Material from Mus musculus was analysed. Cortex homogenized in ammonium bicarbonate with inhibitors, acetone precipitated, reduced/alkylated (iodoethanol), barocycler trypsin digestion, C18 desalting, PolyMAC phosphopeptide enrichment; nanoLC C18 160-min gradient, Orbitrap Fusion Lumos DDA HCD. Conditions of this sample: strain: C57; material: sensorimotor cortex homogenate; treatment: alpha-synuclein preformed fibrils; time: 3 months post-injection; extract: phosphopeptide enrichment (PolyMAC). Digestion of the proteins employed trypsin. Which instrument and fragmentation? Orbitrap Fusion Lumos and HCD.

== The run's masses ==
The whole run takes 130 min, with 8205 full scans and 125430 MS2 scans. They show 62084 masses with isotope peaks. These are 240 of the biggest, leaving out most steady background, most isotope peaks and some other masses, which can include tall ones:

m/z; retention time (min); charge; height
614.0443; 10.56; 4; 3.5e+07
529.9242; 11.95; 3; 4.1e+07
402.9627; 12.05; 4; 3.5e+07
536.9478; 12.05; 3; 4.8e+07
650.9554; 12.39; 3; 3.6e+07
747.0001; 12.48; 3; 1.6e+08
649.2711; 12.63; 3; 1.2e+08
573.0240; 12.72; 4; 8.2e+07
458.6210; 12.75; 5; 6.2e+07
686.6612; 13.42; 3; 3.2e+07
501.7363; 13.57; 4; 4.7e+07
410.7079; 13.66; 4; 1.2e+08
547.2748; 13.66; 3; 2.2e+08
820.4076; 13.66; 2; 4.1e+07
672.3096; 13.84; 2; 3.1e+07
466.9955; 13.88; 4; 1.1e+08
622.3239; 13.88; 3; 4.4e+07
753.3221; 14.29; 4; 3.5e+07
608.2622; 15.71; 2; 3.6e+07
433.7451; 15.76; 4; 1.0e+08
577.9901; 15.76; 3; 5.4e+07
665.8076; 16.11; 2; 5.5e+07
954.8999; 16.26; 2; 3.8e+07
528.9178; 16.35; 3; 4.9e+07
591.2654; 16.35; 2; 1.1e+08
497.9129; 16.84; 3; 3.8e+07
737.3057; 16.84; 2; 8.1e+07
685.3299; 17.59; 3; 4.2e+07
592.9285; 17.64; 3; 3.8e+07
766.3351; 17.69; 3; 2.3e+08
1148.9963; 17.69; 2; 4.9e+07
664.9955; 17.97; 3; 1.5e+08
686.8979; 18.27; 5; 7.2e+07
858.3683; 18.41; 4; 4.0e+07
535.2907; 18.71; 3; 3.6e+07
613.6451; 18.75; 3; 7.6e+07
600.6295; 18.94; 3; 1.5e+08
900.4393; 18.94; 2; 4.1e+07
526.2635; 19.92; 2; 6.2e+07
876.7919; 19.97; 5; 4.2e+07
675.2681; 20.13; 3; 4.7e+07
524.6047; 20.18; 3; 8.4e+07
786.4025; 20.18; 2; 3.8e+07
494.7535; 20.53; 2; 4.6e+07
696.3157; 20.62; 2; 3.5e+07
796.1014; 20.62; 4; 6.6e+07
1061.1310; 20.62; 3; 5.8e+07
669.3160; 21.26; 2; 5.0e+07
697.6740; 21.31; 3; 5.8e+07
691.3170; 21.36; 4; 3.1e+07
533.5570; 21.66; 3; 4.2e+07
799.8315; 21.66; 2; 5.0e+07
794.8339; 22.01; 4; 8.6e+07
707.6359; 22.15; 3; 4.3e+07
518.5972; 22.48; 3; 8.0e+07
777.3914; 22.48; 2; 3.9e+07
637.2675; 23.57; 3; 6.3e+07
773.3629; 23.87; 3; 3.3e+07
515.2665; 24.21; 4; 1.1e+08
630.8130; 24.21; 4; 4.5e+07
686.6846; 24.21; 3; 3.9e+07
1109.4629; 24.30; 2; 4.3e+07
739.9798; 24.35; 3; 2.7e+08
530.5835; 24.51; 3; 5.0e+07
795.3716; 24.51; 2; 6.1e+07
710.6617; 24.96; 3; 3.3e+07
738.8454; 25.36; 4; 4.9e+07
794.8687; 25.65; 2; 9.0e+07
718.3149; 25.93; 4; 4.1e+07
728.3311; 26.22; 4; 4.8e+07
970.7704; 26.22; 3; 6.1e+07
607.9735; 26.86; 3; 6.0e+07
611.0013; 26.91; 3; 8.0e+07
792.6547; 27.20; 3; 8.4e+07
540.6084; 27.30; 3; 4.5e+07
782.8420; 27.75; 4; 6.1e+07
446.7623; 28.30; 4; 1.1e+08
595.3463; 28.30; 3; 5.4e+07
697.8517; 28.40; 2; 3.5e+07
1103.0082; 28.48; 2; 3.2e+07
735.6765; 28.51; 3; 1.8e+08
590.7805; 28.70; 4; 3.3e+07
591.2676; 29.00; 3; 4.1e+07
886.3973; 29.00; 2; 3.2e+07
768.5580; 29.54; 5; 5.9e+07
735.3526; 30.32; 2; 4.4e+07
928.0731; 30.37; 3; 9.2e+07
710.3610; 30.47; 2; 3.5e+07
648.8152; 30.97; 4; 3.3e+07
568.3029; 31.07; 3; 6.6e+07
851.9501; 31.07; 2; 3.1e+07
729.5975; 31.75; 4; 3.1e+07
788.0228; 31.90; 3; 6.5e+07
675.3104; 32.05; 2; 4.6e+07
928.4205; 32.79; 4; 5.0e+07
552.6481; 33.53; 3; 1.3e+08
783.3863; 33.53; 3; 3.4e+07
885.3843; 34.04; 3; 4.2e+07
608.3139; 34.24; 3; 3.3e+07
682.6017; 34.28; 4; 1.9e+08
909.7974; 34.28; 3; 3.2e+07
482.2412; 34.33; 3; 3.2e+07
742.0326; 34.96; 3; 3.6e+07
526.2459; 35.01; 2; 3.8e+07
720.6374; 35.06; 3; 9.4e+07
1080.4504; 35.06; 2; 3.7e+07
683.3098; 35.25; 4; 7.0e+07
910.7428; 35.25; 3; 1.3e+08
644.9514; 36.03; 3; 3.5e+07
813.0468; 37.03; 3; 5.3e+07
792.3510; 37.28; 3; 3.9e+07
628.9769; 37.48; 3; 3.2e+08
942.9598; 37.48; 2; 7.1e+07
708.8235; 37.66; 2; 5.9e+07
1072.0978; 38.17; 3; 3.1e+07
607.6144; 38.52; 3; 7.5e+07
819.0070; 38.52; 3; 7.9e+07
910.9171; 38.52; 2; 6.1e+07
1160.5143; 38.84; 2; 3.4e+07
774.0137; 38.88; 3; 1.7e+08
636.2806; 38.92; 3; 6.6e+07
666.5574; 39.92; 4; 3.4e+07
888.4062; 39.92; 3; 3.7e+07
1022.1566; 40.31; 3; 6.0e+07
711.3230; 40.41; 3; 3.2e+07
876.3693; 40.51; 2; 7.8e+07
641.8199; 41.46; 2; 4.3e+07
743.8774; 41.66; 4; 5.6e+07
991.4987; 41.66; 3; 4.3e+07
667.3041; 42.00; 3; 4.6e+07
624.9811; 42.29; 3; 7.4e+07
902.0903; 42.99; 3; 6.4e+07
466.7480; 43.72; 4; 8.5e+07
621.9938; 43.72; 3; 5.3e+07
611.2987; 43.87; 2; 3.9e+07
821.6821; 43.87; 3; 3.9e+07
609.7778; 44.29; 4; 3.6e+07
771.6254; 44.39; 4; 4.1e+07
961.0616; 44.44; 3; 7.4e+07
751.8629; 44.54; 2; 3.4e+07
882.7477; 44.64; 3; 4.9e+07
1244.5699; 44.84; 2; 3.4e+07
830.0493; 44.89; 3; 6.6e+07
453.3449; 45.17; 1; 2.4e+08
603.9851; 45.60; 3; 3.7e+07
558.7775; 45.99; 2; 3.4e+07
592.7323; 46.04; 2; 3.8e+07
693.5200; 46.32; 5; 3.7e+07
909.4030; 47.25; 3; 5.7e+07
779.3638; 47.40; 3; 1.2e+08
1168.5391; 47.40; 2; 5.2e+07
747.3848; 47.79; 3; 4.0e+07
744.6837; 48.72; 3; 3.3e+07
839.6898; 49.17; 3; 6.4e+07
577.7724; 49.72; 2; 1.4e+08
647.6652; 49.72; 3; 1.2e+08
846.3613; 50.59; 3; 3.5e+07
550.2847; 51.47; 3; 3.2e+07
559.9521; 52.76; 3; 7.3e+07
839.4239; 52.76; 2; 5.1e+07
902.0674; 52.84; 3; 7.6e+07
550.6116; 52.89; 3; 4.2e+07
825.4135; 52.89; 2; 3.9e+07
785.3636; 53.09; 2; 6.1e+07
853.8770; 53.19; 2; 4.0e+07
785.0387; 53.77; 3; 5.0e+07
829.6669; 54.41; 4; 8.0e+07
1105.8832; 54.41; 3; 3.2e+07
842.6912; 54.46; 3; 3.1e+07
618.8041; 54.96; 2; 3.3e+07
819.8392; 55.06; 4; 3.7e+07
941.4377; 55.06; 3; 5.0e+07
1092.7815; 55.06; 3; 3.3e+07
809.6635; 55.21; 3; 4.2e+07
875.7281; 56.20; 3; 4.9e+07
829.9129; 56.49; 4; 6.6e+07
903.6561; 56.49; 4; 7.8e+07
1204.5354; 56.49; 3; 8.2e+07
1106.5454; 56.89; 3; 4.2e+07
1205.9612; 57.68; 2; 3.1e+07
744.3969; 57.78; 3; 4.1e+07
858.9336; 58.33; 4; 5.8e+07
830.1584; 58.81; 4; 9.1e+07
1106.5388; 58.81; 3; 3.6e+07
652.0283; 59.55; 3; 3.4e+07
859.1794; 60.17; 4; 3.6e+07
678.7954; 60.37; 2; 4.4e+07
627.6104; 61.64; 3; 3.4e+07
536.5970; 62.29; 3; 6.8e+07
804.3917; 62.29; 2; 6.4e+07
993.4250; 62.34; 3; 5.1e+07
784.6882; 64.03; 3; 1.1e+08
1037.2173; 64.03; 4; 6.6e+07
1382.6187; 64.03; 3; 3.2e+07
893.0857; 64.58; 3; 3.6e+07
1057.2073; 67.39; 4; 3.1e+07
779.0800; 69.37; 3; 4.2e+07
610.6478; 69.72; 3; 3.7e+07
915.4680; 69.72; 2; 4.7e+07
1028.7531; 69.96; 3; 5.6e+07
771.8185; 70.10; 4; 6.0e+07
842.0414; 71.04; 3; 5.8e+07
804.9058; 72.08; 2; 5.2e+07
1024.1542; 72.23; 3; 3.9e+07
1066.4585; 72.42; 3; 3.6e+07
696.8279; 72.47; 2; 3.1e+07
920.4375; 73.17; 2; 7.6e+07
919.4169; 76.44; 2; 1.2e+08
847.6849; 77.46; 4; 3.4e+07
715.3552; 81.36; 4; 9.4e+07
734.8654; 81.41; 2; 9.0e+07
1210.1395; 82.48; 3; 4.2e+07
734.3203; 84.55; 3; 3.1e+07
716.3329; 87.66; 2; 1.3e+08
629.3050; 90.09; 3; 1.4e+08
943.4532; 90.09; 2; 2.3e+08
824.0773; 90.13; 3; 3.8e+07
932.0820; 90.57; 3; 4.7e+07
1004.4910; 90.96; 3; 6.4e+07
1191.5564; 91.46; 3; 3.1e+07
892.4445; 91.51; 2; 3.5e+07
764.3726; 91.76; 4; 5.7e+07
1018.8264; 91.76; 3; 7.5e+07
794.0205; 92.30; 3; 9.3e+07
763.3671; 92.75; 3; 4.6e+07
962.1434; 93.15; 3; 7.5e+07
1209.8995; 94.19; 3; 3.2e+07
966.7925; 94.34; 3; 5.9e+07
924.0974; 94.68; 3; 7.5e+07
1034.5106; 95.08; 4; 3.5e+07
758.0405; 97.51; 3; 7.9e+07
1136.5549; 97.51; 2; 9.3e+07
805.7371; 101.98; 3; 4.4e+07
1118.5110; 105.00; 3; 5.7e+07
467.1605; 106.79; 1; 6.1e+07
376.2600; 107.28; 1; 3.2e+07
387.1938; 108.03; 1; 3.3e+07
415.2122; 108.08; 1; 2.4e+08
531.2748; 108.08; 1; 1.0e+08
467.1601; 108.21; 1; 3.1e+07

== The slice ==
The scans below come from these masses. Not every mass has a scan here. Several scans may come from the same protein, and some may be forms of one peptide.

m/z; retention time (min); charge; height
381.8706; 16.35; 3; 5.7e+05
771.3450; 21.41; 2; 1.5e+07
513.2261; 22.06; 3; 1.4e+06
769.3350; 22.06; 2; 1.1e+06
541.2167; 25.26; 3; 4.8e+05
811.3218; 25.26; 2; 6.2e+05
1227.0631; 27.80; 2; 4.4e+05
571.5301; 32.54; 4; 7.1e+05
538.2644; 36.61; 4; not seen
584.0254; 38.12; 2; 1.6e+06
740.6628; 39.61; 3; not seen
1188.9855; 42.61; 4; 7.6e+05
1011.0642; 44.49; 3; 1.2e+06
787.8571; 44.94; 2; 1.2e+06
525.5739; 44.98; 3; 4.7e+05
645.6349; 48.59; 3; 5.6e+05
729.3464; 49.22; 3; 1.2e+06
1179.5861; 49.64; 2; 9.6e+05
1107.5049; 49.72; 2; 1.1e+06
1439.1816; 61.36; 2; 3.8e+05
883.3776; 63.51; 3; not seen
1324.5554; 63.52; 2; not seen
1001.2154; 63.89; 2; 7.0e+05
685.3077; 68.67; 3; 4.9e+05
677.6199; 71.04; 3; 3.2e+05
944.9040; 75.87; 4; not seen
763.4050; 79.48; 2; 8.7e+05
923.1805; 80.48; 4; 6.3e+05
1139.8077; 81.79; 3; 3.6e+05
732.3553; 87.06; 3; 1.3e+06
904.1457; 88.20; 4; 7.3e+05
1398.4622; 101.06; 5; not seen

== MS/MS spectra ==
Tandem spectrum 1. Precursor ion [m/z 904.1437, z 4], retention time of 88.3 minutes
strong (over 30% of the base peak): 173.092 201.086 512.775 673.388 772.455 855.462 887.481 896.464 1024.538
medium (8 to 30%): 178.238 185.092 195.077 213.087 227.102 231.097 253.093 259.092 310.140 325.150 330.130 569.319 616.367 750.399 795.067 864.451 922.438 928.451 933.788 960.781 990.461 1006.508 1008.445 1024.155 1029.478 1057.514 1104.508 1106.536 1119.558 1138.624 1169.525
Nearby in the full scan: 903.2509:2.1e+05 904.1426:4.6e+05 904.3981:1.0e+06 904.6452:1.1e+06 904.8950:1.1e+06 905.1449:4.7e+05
Call: AEETGMS[+79.9663]SEDDGLPRS[+79.9663]PPEMSLLHDVGPGTTIK
Match confidence: 35%
Other possibilities: AEETGMSS[+79.9663]EDDGLPRS[+79.9663]PPEMSLLHDVGPGTTIK (prob. 30%); AEET[+79.9663]GMSSEDDGLPRS[+79.9663]PPEMSLLHDVGPGTTIK (prob. 10%)
From: Capping protein inhibiting regulator of actin like (Cracdl, E9Q3M9), if the peptide is right
Peak identities (first sequence): a2 = 173.092, b2 = 201.086, int(ET-H2O) = 213.087, int(PE) = 227.102, int(ET) = 231.097, int(HD) = 253.093, int(EE) = 259.092, b3 = 330.130, y10^2 = 512.775, y11^2 = 569.319, y6 = 616.367, y7 = 673.388, y8 = 772.455, y9 = 887.481, y17^2 = 896.464, y10 = 1024.538, y20^2 = 1106.536

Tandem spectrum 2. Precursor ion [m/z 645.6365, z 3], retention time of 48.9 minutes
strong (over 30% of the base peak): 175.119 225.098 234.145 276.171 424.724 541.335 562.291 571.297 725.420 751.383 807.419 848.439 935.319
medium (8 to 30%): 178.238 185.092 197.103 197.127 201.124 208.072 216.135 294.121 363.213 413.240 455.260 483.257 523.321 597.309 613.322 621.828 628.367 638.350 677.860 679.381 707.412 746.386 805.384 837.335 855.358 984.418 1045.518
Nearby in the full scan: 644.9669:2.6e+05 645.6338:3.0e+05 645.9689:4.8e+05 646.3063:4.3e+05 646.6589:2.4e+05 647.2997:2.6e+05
Call: SHS[+79.9663]EEGLDFKPSPPLSK
Match confidence: 98%
From: Calmin (Clmn, Q8C5W0)
Peak identities: int(PS) = 185.092, a2 = 197.103, int(LS) = 201.124, y2-H2O = 216.135, b2 = 225.098, y2 = 234.145, int(FK) = 276.171, b3-H3PO4 = 294.121, y7^2 = 363.213, y5-H2O = 523.321, y5 = 541.335, y6 = 628.367, y7-H2O = 707.412, y7 = 725.420, b8-H3PO4 = 837.335, b8 = 935.319

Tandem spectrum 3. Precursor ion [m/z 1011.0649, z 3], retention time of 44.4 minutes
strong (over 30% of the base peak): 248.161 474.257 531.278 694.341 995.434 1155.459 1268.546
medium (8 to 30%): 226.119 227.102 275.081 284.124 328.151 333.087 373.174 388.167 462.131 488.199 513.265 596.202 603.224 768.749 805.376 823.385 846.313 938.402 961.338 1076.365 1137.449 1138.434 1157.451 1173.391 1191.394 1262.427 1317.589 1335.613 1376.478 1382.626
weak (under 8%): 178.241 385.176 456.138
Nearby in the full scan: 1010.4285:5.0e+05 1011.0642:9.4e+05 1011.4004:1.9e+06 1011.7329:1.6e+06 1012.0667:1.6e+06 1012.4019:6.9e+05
Call: DKEDDGGEDDDANC[+57.0215]NLIC[+57.0215]GDEYGPETK
Match confidence: 99%
From: ATP-dependent RNA helicase A (Dhx9, O70133)
Peak identities: b2-H2O = 226.119, b2-NH3 = 227.102, y2 = 248.161, int(NC[+57.0215]) = 275.081, int(GPE) = 284.124, int(PET) = 328.151, int(C[+57.0215]GD) = 333.087, b3 = 373.174, int(C[+57.0215]NL) = 388.167, int(C[+57.0215]GDE) = 462.131, y4 = 474.257, b4 = 488.199, y5-H2O = 513.265, y5 = 531.278, b11^2 = 596.202, b5 = 603.224, y6 = 694.341, b14^2 = 768.749, y7-H2O = 805.376, y7 = 823.385, b8 = 846.313, b9 = 961.338, y9 = 995.434, b10 = 1076.365, y10-H2O = 1137.449, y10-NH3 = 1138.434, y10 = 1155.459, b11-H2O = 1173.391, b11 = 1191.394, b12 = 1262.427, y11 = 1268.546, b13 = 1376.478

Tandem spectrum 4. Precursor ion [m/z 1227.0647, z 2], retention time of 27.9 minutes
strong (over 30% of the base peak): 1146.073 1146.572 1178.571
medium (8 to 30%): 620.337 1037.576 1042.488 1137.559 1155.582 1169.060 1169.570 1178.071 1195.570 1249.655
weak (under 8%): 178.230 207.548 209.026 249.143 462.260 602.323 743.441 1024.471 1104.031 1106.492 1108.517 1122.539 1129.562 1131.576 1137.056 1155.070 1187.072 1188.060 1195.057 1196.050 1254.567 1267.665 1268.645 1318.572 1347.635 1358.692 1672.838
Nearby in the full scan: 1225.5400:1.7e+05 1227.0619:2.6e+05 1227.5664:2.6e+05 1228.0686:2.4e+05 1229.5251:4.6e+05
Call: ILVSSSRPQS[+79.9663]PDHM[+15.9949]SDASISSR
Match confidence: 60%
From: Capping protein inhibiting regulator of actin like (Cracdl, E9Q3M9), if the peptide is right
Peak identities: y6-H2O = 602.323, y6 = 620.337, b7 = 743.441, b10-H3PO4 = 1037.576, y10-CH4SO = 1042.488, y10 = 1106.492, precursor-H3PO4^2 = 1178.071, precursor-H3PO4^2 M+1 = 1178.571, precursor-CH4SO^2 = 1195.057, precursor-CH4SO^2 M+1 = 1195.570, b12-H3PO4 = 1249.655, y12-CH4SO = 1254.567, y12 = 1318.572, b12 = 1347.635

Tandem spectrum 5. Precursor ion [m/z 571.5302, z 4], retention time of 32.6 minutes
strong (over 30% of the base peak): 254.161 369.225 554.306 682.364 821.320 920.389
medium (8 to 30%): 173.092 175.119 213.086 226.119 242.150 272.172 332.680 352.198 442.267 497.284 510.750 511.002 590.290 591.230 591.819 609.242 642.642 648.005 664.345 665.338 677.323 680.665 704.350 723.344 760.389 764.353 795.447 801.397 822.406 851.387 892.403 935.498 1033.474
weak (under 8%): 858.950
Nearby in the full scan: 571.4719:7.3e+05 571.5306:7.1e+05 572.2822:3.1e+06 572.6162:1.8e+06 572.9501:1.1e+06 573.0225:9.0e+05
Call: no confident match

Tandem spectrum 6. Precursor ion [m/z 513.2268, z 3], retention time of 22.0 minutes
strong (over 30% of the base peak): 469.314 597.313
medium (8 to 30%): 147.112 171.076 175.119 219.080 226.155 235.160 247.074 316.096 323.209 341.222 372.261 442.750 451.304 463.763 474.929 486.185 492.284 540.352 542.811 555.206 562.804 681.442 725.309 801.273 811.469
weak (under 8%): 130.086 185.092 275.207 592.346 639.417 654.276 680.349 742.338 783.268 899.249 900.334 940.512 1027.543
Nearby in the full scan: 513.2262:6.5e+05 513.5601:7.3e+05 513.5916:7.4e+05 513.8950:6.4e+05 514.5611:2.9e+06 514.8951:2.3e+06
Call: DMS[+79.9663]PSEGDVAPPKK
Match confidence: 99%
From: Capping protein inhibiting regulator of actin like (Cracdl, E9Q3M9)
Peak identities: y1-NH3 = 130.086, y1 = 147.112, int(PS) = 185.092, a2 = 219.080, int(PK) = 226.155, y4^2 = 235.160, b2 = 247.074, y2 = 275.207, b3-H3PO4 = 316.096, int(PPK) = 323.209, y3 = 372.261, y4-H2O = 451.304, y4 = 469.314, int(PSEGD) = 486.185, y5 = 540.352, y11^2 = 562.804, y12-H3PO4^2 = 597.313, y6 = 639.417, b8-H3PO4 = 801.273, y8 = 811.469, b8 = 899.249, b9-H3PO4 = 900.334, y9 = 940.512, y10 = 1027.543

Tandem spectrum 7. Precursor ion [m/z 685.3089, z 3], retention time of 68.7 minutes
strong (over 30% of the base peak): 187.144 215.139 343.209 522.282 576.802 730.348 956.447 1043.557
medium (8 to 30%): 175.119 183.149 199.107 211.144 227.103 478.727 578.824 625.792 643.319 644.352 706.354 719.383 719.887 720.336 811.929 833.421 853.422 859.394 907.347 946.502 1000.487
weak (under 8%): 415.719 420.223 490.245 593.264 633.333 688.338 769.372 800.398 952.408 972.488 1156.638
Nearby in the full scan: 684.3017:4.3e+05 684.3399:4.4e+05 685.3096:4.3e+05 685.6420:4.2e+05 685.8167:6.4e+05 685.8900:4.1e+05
Call: ALSHDS[+79.9663]IFFPESGQDPAR
Match confidence: 55%
Other possibilities: ALS[+79.9663]HDSIFFPESGQDPAR (prob. 45%)
From: Capping protein inhibiting regulator of actin like (Cracdl, E9Q3M9)
Peak identities (first sequence): y1 = 175.119, y3 = 343.209, y9^2 = 478.727, b6-H3PO4 = 593.264, y11^2 = 625.792, y6 = 643.319, b7-H3PO4 = 706.354, y7 = 730.348, b8-H3PO4 = 853.422, y8 = 859.394, y9 = 956.447, b9-H3PO4 = 1000.487

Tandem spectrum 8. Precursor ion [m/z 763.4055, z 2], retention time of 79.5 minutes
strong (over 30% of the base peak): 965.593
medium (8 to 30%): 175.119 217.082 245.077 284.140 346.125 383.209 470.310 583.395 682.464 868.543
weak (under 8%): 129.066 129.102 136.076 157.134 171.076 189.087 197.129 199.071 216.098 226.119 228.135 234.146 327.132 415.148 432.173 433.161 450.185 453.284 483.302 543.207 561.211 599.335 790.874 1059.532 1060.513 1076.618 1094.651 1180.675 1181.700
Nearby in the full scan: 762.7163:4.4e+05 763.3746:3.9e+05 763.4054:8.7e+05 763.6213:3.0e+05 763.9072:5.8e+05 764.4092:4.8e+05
Call: TDESQPWVLPVVR
Match confidence: 99%
From: Aspartate aminotransferase, cytoplasmic (Got1, P05201)
Peak identities: y1 = 175.119, a2 = 189.087, int(PV) = 197.129, b2-H2O = 199.071, int(SQ) = 216.098, b2 = 217.082, int(QP) = 226.119, int(DE) = 245.077, int(PW) = 284.140, b3 = 346.125, int(PWV) = 383.209, b4-H2O = 415.148, b4 = 433.161, y4-NH3 = 453.284, y4 = 470.310, y8^2 = 483.302, b5-H2O = 543.207, b5 = 561.211, y5 = 583.395, y6 = 682.464, y7 = 868.543, y8 = 965.593, y9-NH3 = 1076.618, y10 = 1180.675

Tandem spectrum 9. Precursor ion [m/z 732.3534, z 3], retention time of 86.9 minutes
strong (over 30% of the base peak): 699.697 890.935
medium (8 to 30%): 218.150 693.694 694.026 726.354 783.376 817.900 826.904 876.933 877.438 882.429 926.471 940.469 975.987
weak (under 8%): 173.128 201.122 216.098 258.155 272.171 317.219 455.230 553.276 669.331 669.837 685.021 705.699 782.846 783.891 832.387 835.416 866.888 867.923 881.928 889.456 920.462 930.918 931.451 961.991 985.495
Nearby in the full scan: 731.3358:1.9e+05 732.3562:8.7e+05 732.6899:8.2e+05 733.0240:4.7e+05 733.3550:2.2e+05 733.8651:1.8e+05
Call: RTPS[+79.9663]EAERWLEEVSQVAK
Match confidence: 90%
Other possibilities: RT[+79.9663]PSEAERWLEEVSQVAK (prob. 10%)
From: Numb-like protein (Numbl, O08919)
Peak identities (first sequence): y2-NH3 = 201.122, int(SQ) = 216.098, y2 = 218.150, b2 = 258.155, y3 = 317.219, b8-H3PO4^2 = 455.230, b5-H3PO4 = 553.276, b11-H3PO4^2 = 669.331, b11-H3PO4^2 M+1 = 669.837, precursor-H3PO4^3 = 699.697, precursor-H2O^3 = 726.354, b12^2 = 782.846, b13-H3PO4^2 = 783.376, b14-H3PO4^2 = 826.904, b13^2 = 832.387, b14-H2O^2 = 866.888, y8 = 889.456, b15-H3PO4^2 = 890.935, y16-H3PO4^2 = 920.462, b15-H2O^2 = 930.918, b16-H3PO4^2 = 940.469, b17-H3PO4^2 = 975.987

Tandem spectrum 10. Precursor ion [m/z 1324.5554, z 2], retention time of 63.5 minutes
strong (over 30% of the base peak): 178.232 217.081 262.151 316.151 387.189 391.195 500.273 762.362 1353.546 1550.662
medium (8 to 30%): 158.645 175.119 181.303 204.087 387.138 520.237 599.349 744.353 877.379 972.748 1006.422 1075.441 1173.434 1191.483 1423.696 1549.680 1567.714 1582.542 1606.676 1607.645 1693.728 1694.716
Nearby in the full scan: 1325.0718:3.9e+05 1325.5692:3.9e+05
Call: SEVIAVEESGPVYDS[+79.9663]EDELEESR
Match confidence: 90%
From: Capping protein inhibiting regulator of actin like (Cracdl, E9Q3M9)
Peak identities: y1 = 175.119, b2 = 217.081, y2 = 262.151, b3 = 316.151, y3 = 391.195, b5 = 500.273, y4 = 520.237, b6 = 599.349, y6-H2O = 744.353, y6 = 762.362, y7 = 877.379, y8 = 1006.422, y9-H3PO4 = 1075.441, y9 = 1173.434, y11-H3PO4 = 1353.546, y13-H3PO4 = 1549.680, y14-H3PO4 = 1606.676, y15-H3PO4 = 1693.728

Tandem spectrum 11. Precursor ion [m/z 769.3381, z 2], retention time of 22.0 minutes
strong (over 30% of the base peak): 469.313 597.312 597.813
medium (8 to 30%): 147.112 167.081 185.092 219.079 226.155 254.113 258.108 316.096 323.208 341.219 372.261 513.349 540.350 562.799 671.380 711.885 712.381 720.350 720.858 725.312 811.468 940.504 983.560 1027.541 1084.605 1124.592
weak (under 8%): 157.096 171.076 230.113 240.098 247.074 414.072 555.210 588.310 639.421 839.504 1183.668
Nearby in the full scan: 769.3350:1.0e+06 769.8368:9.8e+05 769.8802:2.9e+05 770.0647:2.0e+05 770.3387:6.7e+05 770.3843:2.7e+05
Same neutral mass as scan 6, at another charge and at about the same time. Recurring here: scan 6's y3, y4, y5, y6, y8, y9, y10 and y11^2.
Call: DMS[+79.9663]PSEGDVAPPKK
Match confidence: 99%
From: Capping protein inhibiting regulator of actin like (Cracdl, E9Q3M9)
Peak identities: y1 = 147.112, int(PS-CO) = 157.096, int(PS-H2O) = 167.081, int(PS) = 185.092, a2 = 219.079, int(PK) = 226.155, b2 = 247.074, b3-H3PO4 = 316.096, int(PPK) = 323.208, y3 = 372.261, b3 = 414.072, y4 = 469.313, y5 = 540.350, y11^2 = 562.799, y12-H3PO4^2 = 597.312, y12-H3PO4^2 M+1 = 597.813, y6 = 639.421, precursor-H3PO4^2 = 720.350, precursor-H3PO4^2 M+1 = 720.858, y8 = 811.468, y9 = 940.504, y10 = 1027.541, y11 = 1124.592

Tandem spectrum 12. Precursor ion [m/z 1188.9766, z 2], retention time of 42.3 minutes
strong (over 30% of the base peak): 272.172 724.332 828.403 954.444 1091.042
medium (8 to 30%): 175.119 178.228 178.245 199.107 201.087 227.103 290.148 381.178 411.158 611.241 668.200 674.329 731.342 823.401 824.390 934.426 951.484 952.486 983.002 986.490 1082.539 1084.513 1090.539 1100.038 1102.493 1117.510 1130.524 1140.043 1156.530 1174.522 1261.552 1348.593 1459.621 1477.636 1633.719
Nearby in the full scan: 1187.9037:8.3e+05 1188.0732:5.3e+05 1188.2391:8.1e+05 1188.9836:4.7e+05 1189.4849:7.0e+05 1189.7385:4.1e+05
Call: AEENNSGVESSGYGS[+79.9663]PGPTWDR picked at isotope +1
Match confidence: 85%
From: ATP-dependent RNA helicase A (Dhx9, O70133)
Peak identities: y1 = 175.119, int(PT) = 199.107, b2 = 201.087, y2 = 290.148, y5 = 674.329, y6 = 731.342, y7 = 828.403, y9-H3PO4 = 954.444, y10-H3PO4 = 1117.510, y11-H3PO4 = 1174.522, y12-H3PO4 = 1261.552, y13-H3PO4 = 1348.593, y14-H3PO4 = 1477.636, y16-H3PO4 = 1633.719

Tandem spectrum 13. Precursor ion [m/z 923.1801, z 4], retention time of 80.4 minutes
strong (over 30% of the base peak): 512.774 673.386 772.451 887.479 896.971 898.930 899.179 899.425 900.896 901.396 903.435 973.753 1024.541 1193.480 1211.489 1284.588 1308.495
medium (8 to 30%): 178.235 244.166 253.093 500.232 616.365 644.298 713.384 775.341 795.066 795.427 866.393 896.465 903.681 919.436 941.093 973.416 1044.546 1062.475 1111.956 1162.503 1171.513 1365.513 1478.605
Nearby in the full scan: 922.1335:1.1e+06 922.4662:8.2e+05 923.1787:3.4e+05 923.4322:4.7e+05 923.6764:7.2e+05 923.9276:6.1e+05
Call: RAEETGMSSEDDGLPRS[+79.9663]PPEMSLLHDVGPGTTIK
Match confidence: 90%
From: Capping protein inhibiting regulator of actin like (Cracdl, E9Q3M9)
Peak identities: int(HD) = 253.093, y10^2 = 512.774, y6 = 616.365, b6 = 644.298, y7 = 673.386, y8 = 772.451, b7 = 775.341, b16^2 = 866.393, y9 = 887.479, y17^2 = 896.465, y17^2 M+1 = 896.971, b17-H3PO4^2 = 900.896, b17-H3PO4^2 M+1 = 901.396, b26^3 = 973.416, b26^3 M+1 = 973.753, y10 = 1024.541, b20-H3PO4^2 = 1062.475, b22-H3PO4^2 = 1171.513, b11 = 1193.480, b22-H2O^2 = 1211.489, b24-H3PO4^2 = 1284.588, b12 = 1308.495, b13 = 1365.513, b14 = 1478.605

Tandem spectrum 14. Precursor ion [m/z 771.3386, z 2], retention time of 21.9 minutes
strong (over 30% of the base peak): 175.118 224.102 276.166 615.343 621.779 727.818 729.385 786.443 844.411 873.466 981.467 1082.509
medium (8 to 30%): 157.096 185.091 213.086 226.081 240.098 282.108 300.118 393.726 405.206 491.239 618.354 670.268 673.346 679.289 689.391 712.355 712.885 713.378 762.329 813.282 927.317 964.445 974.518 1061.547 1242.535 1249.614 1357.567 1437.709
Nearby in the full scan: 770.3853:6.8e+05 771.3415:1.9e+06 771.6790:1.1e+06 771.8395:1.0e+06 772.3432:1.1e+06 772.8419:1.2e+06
Call: SPDC[+57.0215]THDNPLETR
Match confidence: 99%
From: Sodium/potassium-transporting ATPase subunit alpha-3 (Atp1a3, Q6PIC6)
Peak identities: a2 = 157.096, y1 = 175.118, b2 = 185.091, int(PD) = 213.086, y2 = 276.166, b3-H2O = 282.108, b3 = 300.118, y3 = 405.206, y8^2 = 491.239, y5 = 615.343, y10^2 = 621.779, y11^2 = 679.289, y6-NH3 = 712.355, y12^2 = 727.818, y6 = 729.385, precursor-H2O^2 = 762.329, b7 = 813.282, y7 = 844.411, b8 = 927.317, y8-NH3 = 964.445, y8 = 981.467, y9 = 1082.509, y10 = 1242.535, y11 = 1357.567

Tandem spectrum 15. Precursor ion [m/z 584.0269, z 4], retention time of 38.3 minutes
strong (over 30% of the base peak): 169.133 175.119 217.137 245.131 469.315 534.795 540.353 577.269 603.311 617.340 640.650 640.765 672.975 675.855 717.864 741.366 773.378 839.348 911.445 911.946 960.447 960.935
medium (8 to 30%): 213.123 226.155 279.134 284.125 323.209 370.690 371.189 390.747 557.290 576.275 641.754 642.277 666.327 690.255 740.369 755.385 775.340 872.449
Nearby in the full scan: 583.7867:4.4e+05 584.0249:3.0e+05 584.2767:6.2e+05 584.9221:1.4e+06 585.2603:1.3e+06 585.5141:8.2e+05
Call: IMAPPERDMS[+79.9663]PSEGDVAPPKK picked at isotope +1
Match confidence: 60%
Other possibilities: IMAPPERDMSPS[+79.9663]EGDVAPPKK picked at isotope +1 (prob. 15%)
From: Capping protein inhibiting regulator of actin like (Cracdl, E9Q3M9), if the peptide is right
Peak identities (first sequence): a2 = 217.137, b2 = 245.131, int(PPK) = 323.209, y4 = 469.315, y5 = 540.353, y18^3 = 672.975, y17-H3PO4^2 = 911.445, y17-H3PO4^2 M+1 = 911.946, y17^2 = 960.447

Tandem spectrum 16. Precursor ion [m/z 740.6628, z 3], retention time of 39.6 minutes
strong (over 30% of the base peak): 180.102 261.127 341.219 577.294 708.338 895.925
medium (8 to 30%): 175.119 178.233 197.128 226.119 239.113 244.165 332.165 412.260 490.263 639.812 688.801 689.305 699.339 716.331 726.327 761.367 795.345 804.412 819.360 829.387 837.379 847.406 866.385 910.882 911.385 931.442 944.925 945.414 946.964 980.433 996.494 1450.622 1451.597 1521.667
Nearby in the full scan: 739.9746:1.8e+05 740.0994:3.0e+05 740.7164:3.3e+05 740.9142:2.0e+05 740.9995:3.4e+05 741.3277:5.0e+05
Call: IM[+15.9949]APPERDMS[+79.9663]PSEGDVAPPK
Match confidence: 90%
From: Capping protein inhibiting regulator of actin like (Cracdl, E9Q3M9)
Peak identities: b2-CH4SO = 197.128, y2 = 244.165, b2 = 261.127, b3 = 332.165, y3 = 341.219, y4 = 412.260, int(PPERDM) = 726.327, y16-H3PO4^2 = 847.406, y17-H3PO4^2 = 895.925, y18-H3PO4^2 = 931.442, y17^2 = 944.925, y18^2 = 980.433, y10 = 996.494

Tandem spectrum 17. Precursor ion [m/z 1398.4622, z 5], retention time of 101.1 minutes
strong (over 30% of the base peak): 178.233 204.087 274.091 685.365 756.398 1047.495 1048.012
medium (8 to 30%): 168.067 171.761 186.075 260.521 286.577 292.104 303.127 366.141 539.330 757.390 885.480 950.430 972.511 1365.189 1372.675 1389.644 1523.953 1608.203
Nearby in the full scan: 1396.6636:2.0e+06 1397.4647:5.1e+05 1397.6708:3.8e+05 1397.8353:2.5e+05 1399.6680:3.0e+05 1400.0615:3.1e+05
Call: no peptide assigned

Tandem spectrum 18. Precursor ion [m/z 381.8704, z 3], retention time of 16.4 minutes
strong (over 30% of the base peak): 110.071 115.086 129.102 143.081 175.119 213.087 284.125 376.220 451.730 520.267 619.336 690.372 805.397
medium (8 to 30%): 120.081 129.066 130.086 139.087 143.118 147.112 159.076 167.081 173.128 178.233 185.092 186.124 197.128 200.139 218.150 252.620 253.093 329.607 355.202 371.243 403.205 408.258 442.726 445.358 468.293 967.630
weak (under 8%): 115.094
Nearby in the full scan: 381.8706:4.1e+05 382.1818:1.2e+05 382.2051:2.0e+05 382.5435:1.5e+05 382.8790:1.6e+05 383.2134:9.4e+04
Call: AAVPDAVGKC[+57.0215]R
Match confidence: 99%
From: Sodium/potassium-transporting ATPase subunit alpha-3 (Atp1a3, Q6PIC6) (or a close relative)
Peak identities: a2 = 115.086, b2 = 143.081, y1 = 175.119, int(PD-CO) = 185.092, int(GK) = 186.124, int(VP) = 197.128, int(PD) = 213.087, int(PDA) = 284.125, y7^2 = 403.205, y8-H2O^2 = 442.726, y8^2 = 451.730, y4 = 520.267, y5 = 619.336, y6 = 690.372, y7 = 805.397

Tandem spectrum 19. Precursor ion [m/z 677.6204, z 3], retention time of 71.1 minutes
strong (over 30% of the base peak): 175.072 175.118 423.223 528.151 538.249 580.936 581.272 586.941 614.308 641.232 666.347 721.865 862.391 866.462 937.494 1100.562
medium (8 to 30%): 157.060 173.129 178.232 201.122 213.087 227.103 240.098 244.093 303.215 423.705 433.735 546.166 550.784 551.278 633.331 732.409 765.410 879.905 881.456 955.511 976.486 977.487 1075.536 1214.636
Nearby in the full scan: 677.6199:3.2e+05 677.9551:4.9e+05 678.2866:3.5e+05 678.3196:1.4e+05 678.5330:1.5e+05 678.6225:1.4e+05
Call: SSS[+79.9663]SC[+57.0215]NDLYATVKDFEK
Match confidence: 65%
Other possibilities: SSSS[+79.9663]C[+57.0215]NDLYATVKDFEK (prob. 25%)
From: Phosphoprotein associated with glycosphingolipid-enriched microdomains 1 (Pag1, Q3U1F9)
Peak identities (first sequence): b2-H2O = 157.060, int(TV-CO) = 173.129, b2 = 175.072, int(TV) = 201.122, b3-H3PO4 = 244.093, y3 = 423.223, y7^2 = 433.735, y4 = 538.249, y9^2 = 550.784, y5 = 666.347, y12^2 = 721.865, y6 = 765.410, y7 = 866.462, y15-H3PO4^2 = 879.905, y8 = 937.494, y9 = 1100.562

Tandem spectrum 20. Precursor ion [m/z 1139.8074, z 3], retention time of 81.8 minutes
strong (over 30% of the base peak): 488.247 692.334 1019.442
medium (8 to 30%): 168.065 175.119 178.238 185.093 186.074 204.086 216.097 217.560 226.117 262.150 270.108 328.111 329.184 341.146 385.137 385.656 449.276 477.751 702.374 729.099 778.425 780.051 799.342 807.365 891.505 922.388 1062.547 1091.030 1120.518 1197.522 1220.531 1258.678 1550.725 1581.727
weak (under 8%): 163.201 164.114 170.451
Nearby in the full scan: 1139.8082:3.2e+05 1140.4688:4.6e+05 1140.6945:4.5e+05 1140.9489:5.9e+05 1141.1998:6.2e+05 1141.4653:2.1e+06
Call: SQLQALHIGMDS[+79.9663]SSIGS[+79.9663]GPGDAEPDDGFPESR
Match confidence: 20%
Other possibilities: SQLQALHIGMDSS[+79.9663]SIGS[+79.9663]GPGDAEPDDGFPESR (prob. 15%); SQLQALHIGMDSSS[+79.9663]IGS[+79.9663]GPGDAEPDDGFPESR (prob. 15%); SQLQALHIGMDS[+79.9663]SS[+79.9663]IGSGPGDAEPDDGFPESR (prob. 15%)
From: Rho-associated protein kinase 2 (Rock2, P70336), if the peptide is right
Peak identities (first sequence): y1 = 175.119, b2 = 216.097, y2 = 262.150, int(PGD) = 270.108, int(PDD) = 328.111, b3 = 329.184, int(PGDA) = 341.146, int(PDDG) = 385.137, y4 = 488.247, y6 = 692.334, b7 = 778.425, y7 = 807.365, b8 = 891.505, y8 = 922.388, y9 = 1019.442, b10-NH3 = 1062.547

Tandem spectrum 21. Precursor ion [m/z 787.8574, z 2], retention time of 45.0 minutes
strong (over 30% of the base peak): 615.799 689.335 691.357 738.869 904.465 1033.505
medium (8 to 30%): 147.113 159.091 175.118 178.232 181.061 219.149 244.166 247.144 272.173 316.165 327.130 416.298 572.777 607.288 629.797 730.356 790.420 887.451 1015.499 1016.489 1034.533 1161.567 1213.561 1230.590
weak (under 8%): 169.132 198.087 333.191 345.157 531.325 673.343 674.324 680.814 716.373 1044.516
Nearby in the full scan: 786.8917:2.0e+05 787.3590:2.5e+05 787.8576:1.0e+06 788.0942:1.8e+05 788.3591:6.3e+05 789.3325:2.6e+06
Call: VFS[+79.9663]QENVC[+57.0215]DRIK
Match confidence: 99%
From: Capping protein inhibiting regulator of actin like (Cracdl, E9Q3M9)
Peak identities: y1 = 147.113, a2 = 219.149, b2 = 247.144, b3-H3PO4 = 316.165, y3 = 416.298, y4 = 531.325, y9-NH3^2 = 572.777, y10-H3PO4^2 = 615.799, y5-H2O = 673.343, y5-NH3 = 674.324, y11-H3PO4^2 = 689.335, y5 = 691.357, precursor-H3PO4^2 = 738.869, y6 = 790.420, y7 = 904.465, y8-H2O = 1015.499, y8-NH3 = 1016.489, y8 = 1033.505, y9 = 1161.567, y10-H3PO4 = 1230.590

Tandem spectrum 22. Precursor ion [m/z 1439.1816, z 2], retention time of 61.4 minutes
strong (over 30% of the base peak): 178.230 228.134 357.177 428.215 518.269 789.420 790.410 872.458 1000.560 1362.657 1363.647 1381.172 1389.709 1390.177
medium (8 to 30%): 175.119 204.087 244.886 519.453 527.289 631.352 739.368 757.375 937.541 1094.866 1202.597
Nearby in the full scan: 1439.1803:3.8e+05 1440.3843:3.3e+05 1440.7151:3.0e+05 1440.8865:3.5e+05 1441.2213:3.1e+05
Call: NLEAVETLGSTSTIC[+57.0215]SDKT[+79.9663]GTLTQNR picked at isotope +1
Match confidence: 65%
Other possibilities: NLEAVETLGSTSTIC[+57.0215]SDKTGT[+79.9663]LTQNR picked at isotope +1 (prob. 30%)
From: Sodium/potassium-transporting ATPase subunit alpha-3 (Atp1a3, Q6PIC6) (or a close relative)
Peak identities (first sequence): y1 = 175.119, b2 = 228.134, b3 = 357.177, b4 = 428.215, y4 = 518.269, b5 = 527.289, y5 = 631.352, b7-H2O = 739.368, b7 = 757.375, y7 = 789.420, y8-H3PO4 = 872.458, y9-H3PO4 = 1000.560, b12 = 1202.597, y12-H3PO4 = 1362.657

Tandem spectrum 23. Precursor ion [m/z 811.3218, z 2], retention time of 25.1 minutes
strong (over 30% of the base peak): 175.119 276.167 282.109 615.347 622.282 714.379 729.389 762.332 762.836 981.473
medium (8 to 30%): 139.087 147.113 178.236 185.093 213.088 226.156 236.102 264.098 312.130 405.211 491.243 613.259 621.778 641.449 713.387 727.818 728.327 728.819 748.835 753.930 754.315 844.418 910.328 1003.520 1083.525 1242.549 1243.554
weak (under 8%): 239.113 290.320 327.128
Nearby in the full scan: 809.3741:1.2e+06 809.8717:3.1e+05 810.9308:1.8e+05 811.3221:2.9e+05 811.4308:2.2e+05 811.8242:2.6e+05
Relative to scan 14, this peptide measures about 79.97 Da heavier. Shared peaks include that scan's y5, y6, y7, y8, y8^2, y10, y10^2 and y12^2.
Call: S[+79.9663]PDC[+57.0215]THDNPLETR
Match confidence: 99%
From: Sodium/potassium-transporting ATPase subunit alpha-3 (Atp1a3, Q6PIC6)
Peak identities: y1 = 175.119, int(PD-CO) = 185.093, int(PD) = 213.088, int(TH) = 239.113, y2 = 276.167, b3-H3PO4 = 282.109, int(DNP) = 327.128, y3 = 405.211, y8^2 = 491.243, y10-NH3^2 = 613.259, y5 = 615.347, y10^2 = 621.778, y12^2 = 727.818, y6 = 729.389, precursor-H3PO4^2 = 762.332, y7 = 844.418, y8 = 981.473, y10 = 1242.549, y10 M+1 = 1243.554

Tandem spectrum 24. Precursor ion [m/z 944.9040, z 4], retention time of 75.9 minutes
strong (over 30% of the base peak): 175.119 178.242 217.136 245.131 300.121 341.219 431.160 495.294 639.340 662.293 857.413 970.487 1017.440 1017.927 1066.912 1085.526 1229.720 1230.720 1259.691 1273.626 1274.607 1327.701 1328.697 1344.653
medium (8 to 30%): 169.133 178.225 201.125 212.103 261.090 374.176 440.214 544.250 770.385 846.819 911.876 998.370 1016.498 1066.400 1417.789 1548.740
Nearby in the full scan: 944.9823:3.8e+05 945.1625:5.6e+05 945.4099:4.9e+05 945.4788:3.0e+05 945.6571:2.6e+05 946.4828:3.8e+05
Call: SSSRGS[+79.9663]SEAS[+79.9663]PSRDASPGGPGGPGFASTDISMYTLSR
Match confidence: 10%
Other possibilities: SSS[+79.9663]RGSSEAS[+79.9663]PSRDASPGGPGGPGFASTDISMYTLSR (prob. 10%); SS[+79.9663]SRGSSEAS[+79.9663]PSRDASPGGPGGPGFASTDISMYTLSR (prob. 10%); S[+79.9663]SSRGSSEAS[+79.9663]PSRDASPGGPGGPGFASTDISMYTLSR (prob. 10%)
From: Voltage-dependent calcium channel gamma-8 subunit (Cacng8, Q8VHW2), if the peptide is right
Peak identities (first sequence): y1 = 175.119, int(PGG) = 212.103, b6-H3PO4 = 544.250, y5 = 639.340, y6 = 770.385, y7 = 857.413, b19-H3PO4^2 = 911.876, y8 = 970.487, b10-H3PO4 = 998.370, b22^2 = 1066.400, y9 = 1085.526, y11 = 1273.626, y12 = 1344.653, y14 = 1548.740

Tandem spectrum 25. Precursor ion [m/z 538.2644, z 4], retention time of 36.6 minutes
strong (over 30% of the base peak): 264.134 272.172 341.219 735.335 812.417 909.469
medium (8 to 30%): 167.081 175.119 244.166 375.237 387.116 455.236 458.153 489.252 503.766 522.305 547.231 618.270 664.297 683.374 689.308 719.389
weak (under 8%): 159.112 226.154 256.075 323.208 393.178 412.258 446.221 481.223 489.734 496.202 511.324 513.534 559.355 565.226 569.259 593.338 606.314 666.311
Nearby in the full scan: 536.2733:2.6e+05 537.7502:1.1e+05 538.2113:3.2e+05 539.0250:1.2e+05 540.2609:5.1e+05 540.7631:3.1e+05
Call: IMAPPERDM[+15.9949]SPPEGDVAPPK
Match confidence: 65%
Other possibilities: IM[+15.9949]APPERDMSPPEGDVAPPK (prob. 25%)
From: Capping protein inhibiting regulator of actin like (Cracdl, E9Q3M9)
Peak identities (first sequence): y2-H2O = 226.154, y2 = 244.166, y3-H2O = 323.208, y3 = 341.219, y4 = 412.258, y9^2 = 455.236, int(PPEGD) = 496.202, y10^2 = 503.766, y5 = 511.324, int(PEGDVA) = 569.259, y7 = 683.374, y8 = 812.417, y9 = 909.469

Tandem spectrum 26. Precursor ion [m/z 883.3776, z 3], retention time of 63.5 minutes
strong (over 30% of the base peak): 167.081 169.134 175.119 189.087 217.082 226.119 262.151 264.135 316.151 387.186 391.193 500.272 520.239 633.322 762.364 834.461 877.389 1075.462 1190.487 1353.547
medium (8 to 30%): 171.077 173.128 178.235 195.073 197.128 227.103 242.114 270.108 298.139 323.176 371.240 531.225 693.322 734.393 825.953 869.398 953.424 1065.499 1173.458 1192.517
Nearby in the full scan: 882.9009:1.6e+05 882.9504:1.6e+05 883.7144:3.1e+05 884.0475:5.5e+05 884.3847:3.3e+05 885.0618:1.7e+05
Same neutral mass as scan 10, at another charge and at about the same time. The peaks in common include that scan's b3, b5, y1, y2, y3, y4, y6 and y7.
Call: SEVIAVEESGPVYDS[+79.9663]EDELEESR
Match confidence: 99%
From: Capping protein inhibiting regulator of actin like (Cracdl, E9Q3M9)
Peak identities: int(PV-CO) = 169.134, y1 = 175.119, a2 = 189.087, int(PV) = 197.128, b2 = 217.082, int(SGP) = 242.114, y2 = 262.151, b3-H2O = 298.139, b3 = 316.151, y3 = 391.193, b5 = 500.272, y4 = 520.239, y5 = 633.322, y6 = 762.364, y7 = 877.389, y9-H3PO4 = 1075.462, y10-H3PO4 = 1190.487, y11-H3PO4 = 1353.547

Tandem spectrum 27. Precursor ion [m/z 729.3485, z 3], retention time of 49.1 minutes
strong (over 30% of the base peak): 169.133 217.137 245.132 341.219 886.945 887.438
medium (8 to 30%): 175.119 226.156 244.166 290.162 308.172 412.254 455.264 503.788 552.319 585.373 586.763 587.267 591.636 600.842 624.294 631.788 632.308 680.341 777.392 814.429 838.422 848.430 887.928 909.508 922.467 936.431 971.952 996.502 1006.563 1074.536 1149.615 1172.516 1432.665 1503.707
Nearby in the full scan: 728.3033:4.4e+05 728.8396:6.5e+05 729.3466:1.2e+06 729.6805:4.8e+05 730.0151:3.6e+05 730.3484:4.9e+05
Call: IMAPPERDLS[+79.9663]PSEGDVAPPK
Match confidence: 90%
From: Capping protein inhibiting regulator of actin like (Cracdl, E9Q3M9)
Peak identities: a2 = 217.137, y2-H2O = 226.156, y2 = 244.166, b2 = 245.132, y3 = 341.219, y4 = 412.254, b10-H2O^2 = 586.763, b10-H2O^2 M+1 = 587.267, y17^3 = 624.294, y16-H3PO4^2 = 838.422, y17-H3PO4^2 = 886.945, y18-H3PO4^2 = 922.467, y10 = 996.502, b10-H2O = 1172.516

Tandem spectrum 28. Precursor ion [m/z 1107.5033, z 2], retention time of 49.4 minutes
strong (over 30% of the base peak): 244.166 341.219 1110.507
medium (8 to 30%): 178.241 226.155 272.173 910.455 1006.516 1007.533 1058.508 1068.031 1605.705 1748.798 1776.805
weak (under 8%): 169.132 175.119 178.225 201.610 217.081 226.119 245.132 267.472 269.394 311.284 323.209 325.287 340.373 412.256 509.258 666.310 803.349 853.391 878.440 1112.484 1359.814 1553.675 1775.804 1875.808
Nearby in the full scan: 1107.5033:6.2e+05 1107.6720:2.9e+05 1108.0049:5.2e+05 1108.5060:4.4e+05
Call: IMAPPERDMS[+79.9663]PPEGDVAPPK
Match confidence: 90%
From: Capping protein inhibiting regulator of actin like (Cracdl, E9Q3M9)
Peak identities: y2-H2O = 226.155, y2 = 244.166, b2 = 245.132, y3-H2O = 323.209, y3 = 341.219, y4 = 412.256, b15-H3PO4^2 = 803.349, b8 = 910.455, y10 = 1006.516, precursor-H3PO4^2 = 1058.508, b10-H3PO4 = 1110.507, b15-H3PO4 = 1605.705, b17-H3PO4 = 1775.804, b17-H3PO4 M+1 = 1776.805

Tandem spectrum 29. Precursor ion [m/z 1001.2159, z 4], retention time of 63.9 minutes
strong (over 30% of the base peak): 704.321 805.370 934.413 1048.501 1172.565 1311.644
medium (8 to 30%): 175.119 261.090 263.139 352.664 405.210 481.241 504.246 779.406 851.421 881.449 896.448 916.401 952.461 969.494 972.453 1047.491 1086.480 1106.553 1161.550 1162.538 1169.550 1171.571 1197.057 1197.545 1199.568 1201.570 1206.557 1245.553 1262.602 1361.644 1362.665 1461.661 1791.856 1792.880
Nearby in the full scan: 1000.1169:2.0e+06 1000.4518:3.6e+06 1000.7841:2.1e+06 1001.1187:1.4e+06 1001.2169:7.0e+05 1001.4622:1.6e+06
Call: GIMEPPNRDTSLPKGDT[+79.9663]PPPETITDTNLETPSDTER
Match confidence: 80%
From: Capping protein inhibiting regulator of actin like (Cracdl, E9Q3M9), if the peptide is right
Peak identities: y1 = 175.119, int(ME) = 261.090, y6^2 = 352.664, y3 = 405.210, y6 = 704.321, y7 = 805.370, b17-H3PO4^2 = 896.448, y8-H2O = 916.401, y8 = 934.413, y9 = 1047.491, y19-NH3^2 = 1048.501, b21-H3PO4^2 = 1106.553, y10 = 1161.550, b22-H2O^2 = 1197.057, b22-NH3^2 = 1197.545, y11-NH3 = 1245.553, y11 = 1262.602, b12 = 1311.644, b25-H2O^2 = 1361.644, b17-H3PO4 = 1791.856

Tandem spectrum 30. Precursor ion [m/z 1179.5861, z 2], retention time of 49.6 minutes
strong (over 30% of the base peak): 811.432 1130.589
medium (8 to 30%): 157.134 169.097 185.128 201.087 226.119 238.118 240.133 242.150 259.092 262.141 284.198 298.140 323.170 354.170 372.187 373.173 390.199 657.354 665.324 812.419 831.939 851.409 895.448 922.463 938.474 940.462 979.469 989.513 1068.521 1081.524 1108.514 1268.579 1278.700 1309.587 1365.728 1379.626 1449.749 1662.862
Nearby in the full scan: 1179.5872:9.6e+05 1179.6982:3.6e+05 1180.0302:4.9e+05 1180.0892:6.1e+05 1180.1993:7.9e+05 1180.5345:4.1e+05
Call: ALVTSGS[+79.9663]PAESPLKEPGPAVQDK
Match confidence: 70%
Other possibilities: ALVTS[+79.9663]GSPAESPLKEPGPAVQDK (prob. 25%)
From: Capping protein inhibiting regulator of actin like (Cracdl, E9Q3M9)
Peak identities (first sequence): a2 = 157.134, int(PA) = 169.097, b2 = 185.128, int(AE) = 201.087, int(GPA) = 226.119, y2 = 262.141, b3 = 284.198, int(PAE) = 298.140, int(PGPA) = 323.170, y3-H2O = 372.187, y3-NH3 = 373.173, y3 = 390.199, y6 = 657.354, y8 = 811.432, y16^2 = 831.939, b17^2 = 851.409, b10-H3PO4 = 895.448, y9-H2O = 922.463, y19-H3PO4^2 = 938.474, y9 = 940.462, precursor-H3PO4^2 = 1130.589, y12 = 1278.700, y13 = 1365.728, b15-H3PO4 = 1449.749, y16 = 1662.862

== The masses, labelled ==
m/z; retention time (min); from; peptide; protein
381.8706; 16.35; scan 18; AAVPDAVGKC[+57.0215]R; Atp1a3 (or a close relative)
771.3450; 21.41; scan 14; SPDC[+57.0215]THDNPLETR; Atp1a3
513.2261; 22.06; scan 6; DMS[+79.9663]PSEGDVAPPKK; Cracdl
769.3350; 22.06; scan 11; DMS[+79.9663]PSEGDVAPPKK; Cracdl
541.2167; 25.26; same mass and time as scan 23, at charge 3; S[+79.9663]PDC[+57.0215]THDNPLETR; Atp1a3
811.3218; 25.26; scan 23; S[+79.9663]PDC[+57.0215]THDNPLETR; Atp1a3
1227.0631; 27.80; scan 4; ILVSSSRPQS[+79.9663]PDHM[+15.9949]SDASISSR (uncertain); Cracdl, if the peptide is right
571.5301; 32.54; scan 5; unassigned; -
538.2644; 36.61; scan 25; IMAPPERDM[+15.9949]SPPEGDVAPPK (site uncertain); Cracdl
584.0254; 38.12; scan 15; IMAPPERDMS[+79.9663]PSEGDVAPPKK picked at isotope +1 (uncertain); Cracdl, if the peptide is right
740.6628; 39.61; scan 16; IM[+15.9949]APPERDMS[+79.9663]PSEGDVAPPK; Cracdl
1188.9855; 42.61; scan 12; AEENNSGVESSGYGS[+79.9663]PGPTWDR picked at isotope +1; Dhx9
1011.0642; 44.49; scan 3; DKEDDGGEDDDANC[+57.0215]NLIC[+57.0215]GDEYGPETK; Dhx9
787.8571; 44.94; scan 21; VFS[+79.9663]QENVC[+57.0215]DRIK; Cracdl
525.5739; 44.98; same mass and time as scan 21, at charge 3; VFS[+79.9663]QENVC[+57.0215]DRIK; Cracdl
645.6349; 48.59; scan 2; SHS[+79.9663]EEGLDFKPSPPLSK; Clmn
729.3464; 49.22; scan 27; IMAPPERDLS[+79.9663]PSEGDVAPPK; Cracdl
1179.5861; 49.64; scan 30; ALVTSGS[+79.9663]PAESPLKEPGPAVQDK (site uncertain); Cracdl
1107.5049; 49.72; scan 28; IMAPPERDMS[+79.9663]PPEGDVAPPK; Cracdl
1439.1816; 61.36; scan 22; NLEAVETLGSTSTIC[+57.0215]SDKT[+79.9663]GTLTQNR picked at isotope +1 (site uncertain); Atp1a3 (or a close relative)
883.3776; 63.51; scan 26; SEVIAVEESGPVYDS[+79.9663]EDELEESR; Cracdl
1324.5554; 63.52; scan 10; SEVIAVEESGPVYDS[+79.9663]EDELEESR; Cracdl
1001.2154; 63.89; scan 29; GIMEPPNRDTSLPKGDT[+79.9663]PPPETITDTNLETPSDTER (uncertain); Cracdl, if the peptide is right
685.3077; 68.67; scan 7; ALSHDS[+79.9663]IFFPESGQDPAR (site uncertain); Cracdl
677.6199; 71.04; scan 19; SSS[+79.9663]SC[+57.0215]NDLYATVKDFEK (site uncertain); Pag1
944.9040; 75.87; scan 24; SSSRGS[+79.9663]SEAS[+79.9663]PSRDASPGGPGGPGFASTDISMYTLSR (only a guess); Cacng8, if the peptide is right
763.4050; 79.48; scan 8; TDESQPWVLPVVR; Got1
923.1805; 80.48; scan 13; RAEETGMSSEDDGLPRS[+79.9663]PPEMSLLHDVGPGTTIK; Cracdl
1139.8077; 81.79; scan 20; SQLQALHIGMDS[+79.9663]SSIGS[+79.9663]GPGDAEPDDGFPESR (only a guess); Rock2, if the peptide is right
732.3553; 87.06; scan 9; RTPS[+79.9663]EAERWLEEVSQVAK (site uncertain); Numbl
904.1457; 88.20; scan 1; AEETGMS[+79.9663]SEDDGLPRS[+79.9663]PPEMSLLHDVGPGTTIK (only a guess); Cracdl, if the peptide is right
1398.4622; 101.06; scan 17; unassigned; -

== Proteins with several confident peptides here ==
- Scans 3 and 12: 2 peptides of ATP-dependent RNA helicase A (Dhx9, O70133). These scans cover residues 122-143 and 597-623 of its 1380 residues.
- Scans 6, 7, 10, 11, 13, 16, 21, 25, 26, 27, 28 and 30: 9 peptides of Capping protein inhibiting regulator of actin like (Cracdl, E9Q3M9). These scans cover residues 61-83, 90-107, 111-122, 146-179, 498-517, 561-581, 603-622 and 724-746 of its 1175 residues. Scans 1, 4, 15 and 29 may belong here too.
- Scans 14, 18, 22 and 23: 3 peptides of Sodium/potassium-transporting ATPase subunit alpha-3 (Atp1a3, Q6PIC6). These scans cover residues 218-230, 350-375 and 587-597 of its 1013 residues. 2 of the peptides could also come from a close relative.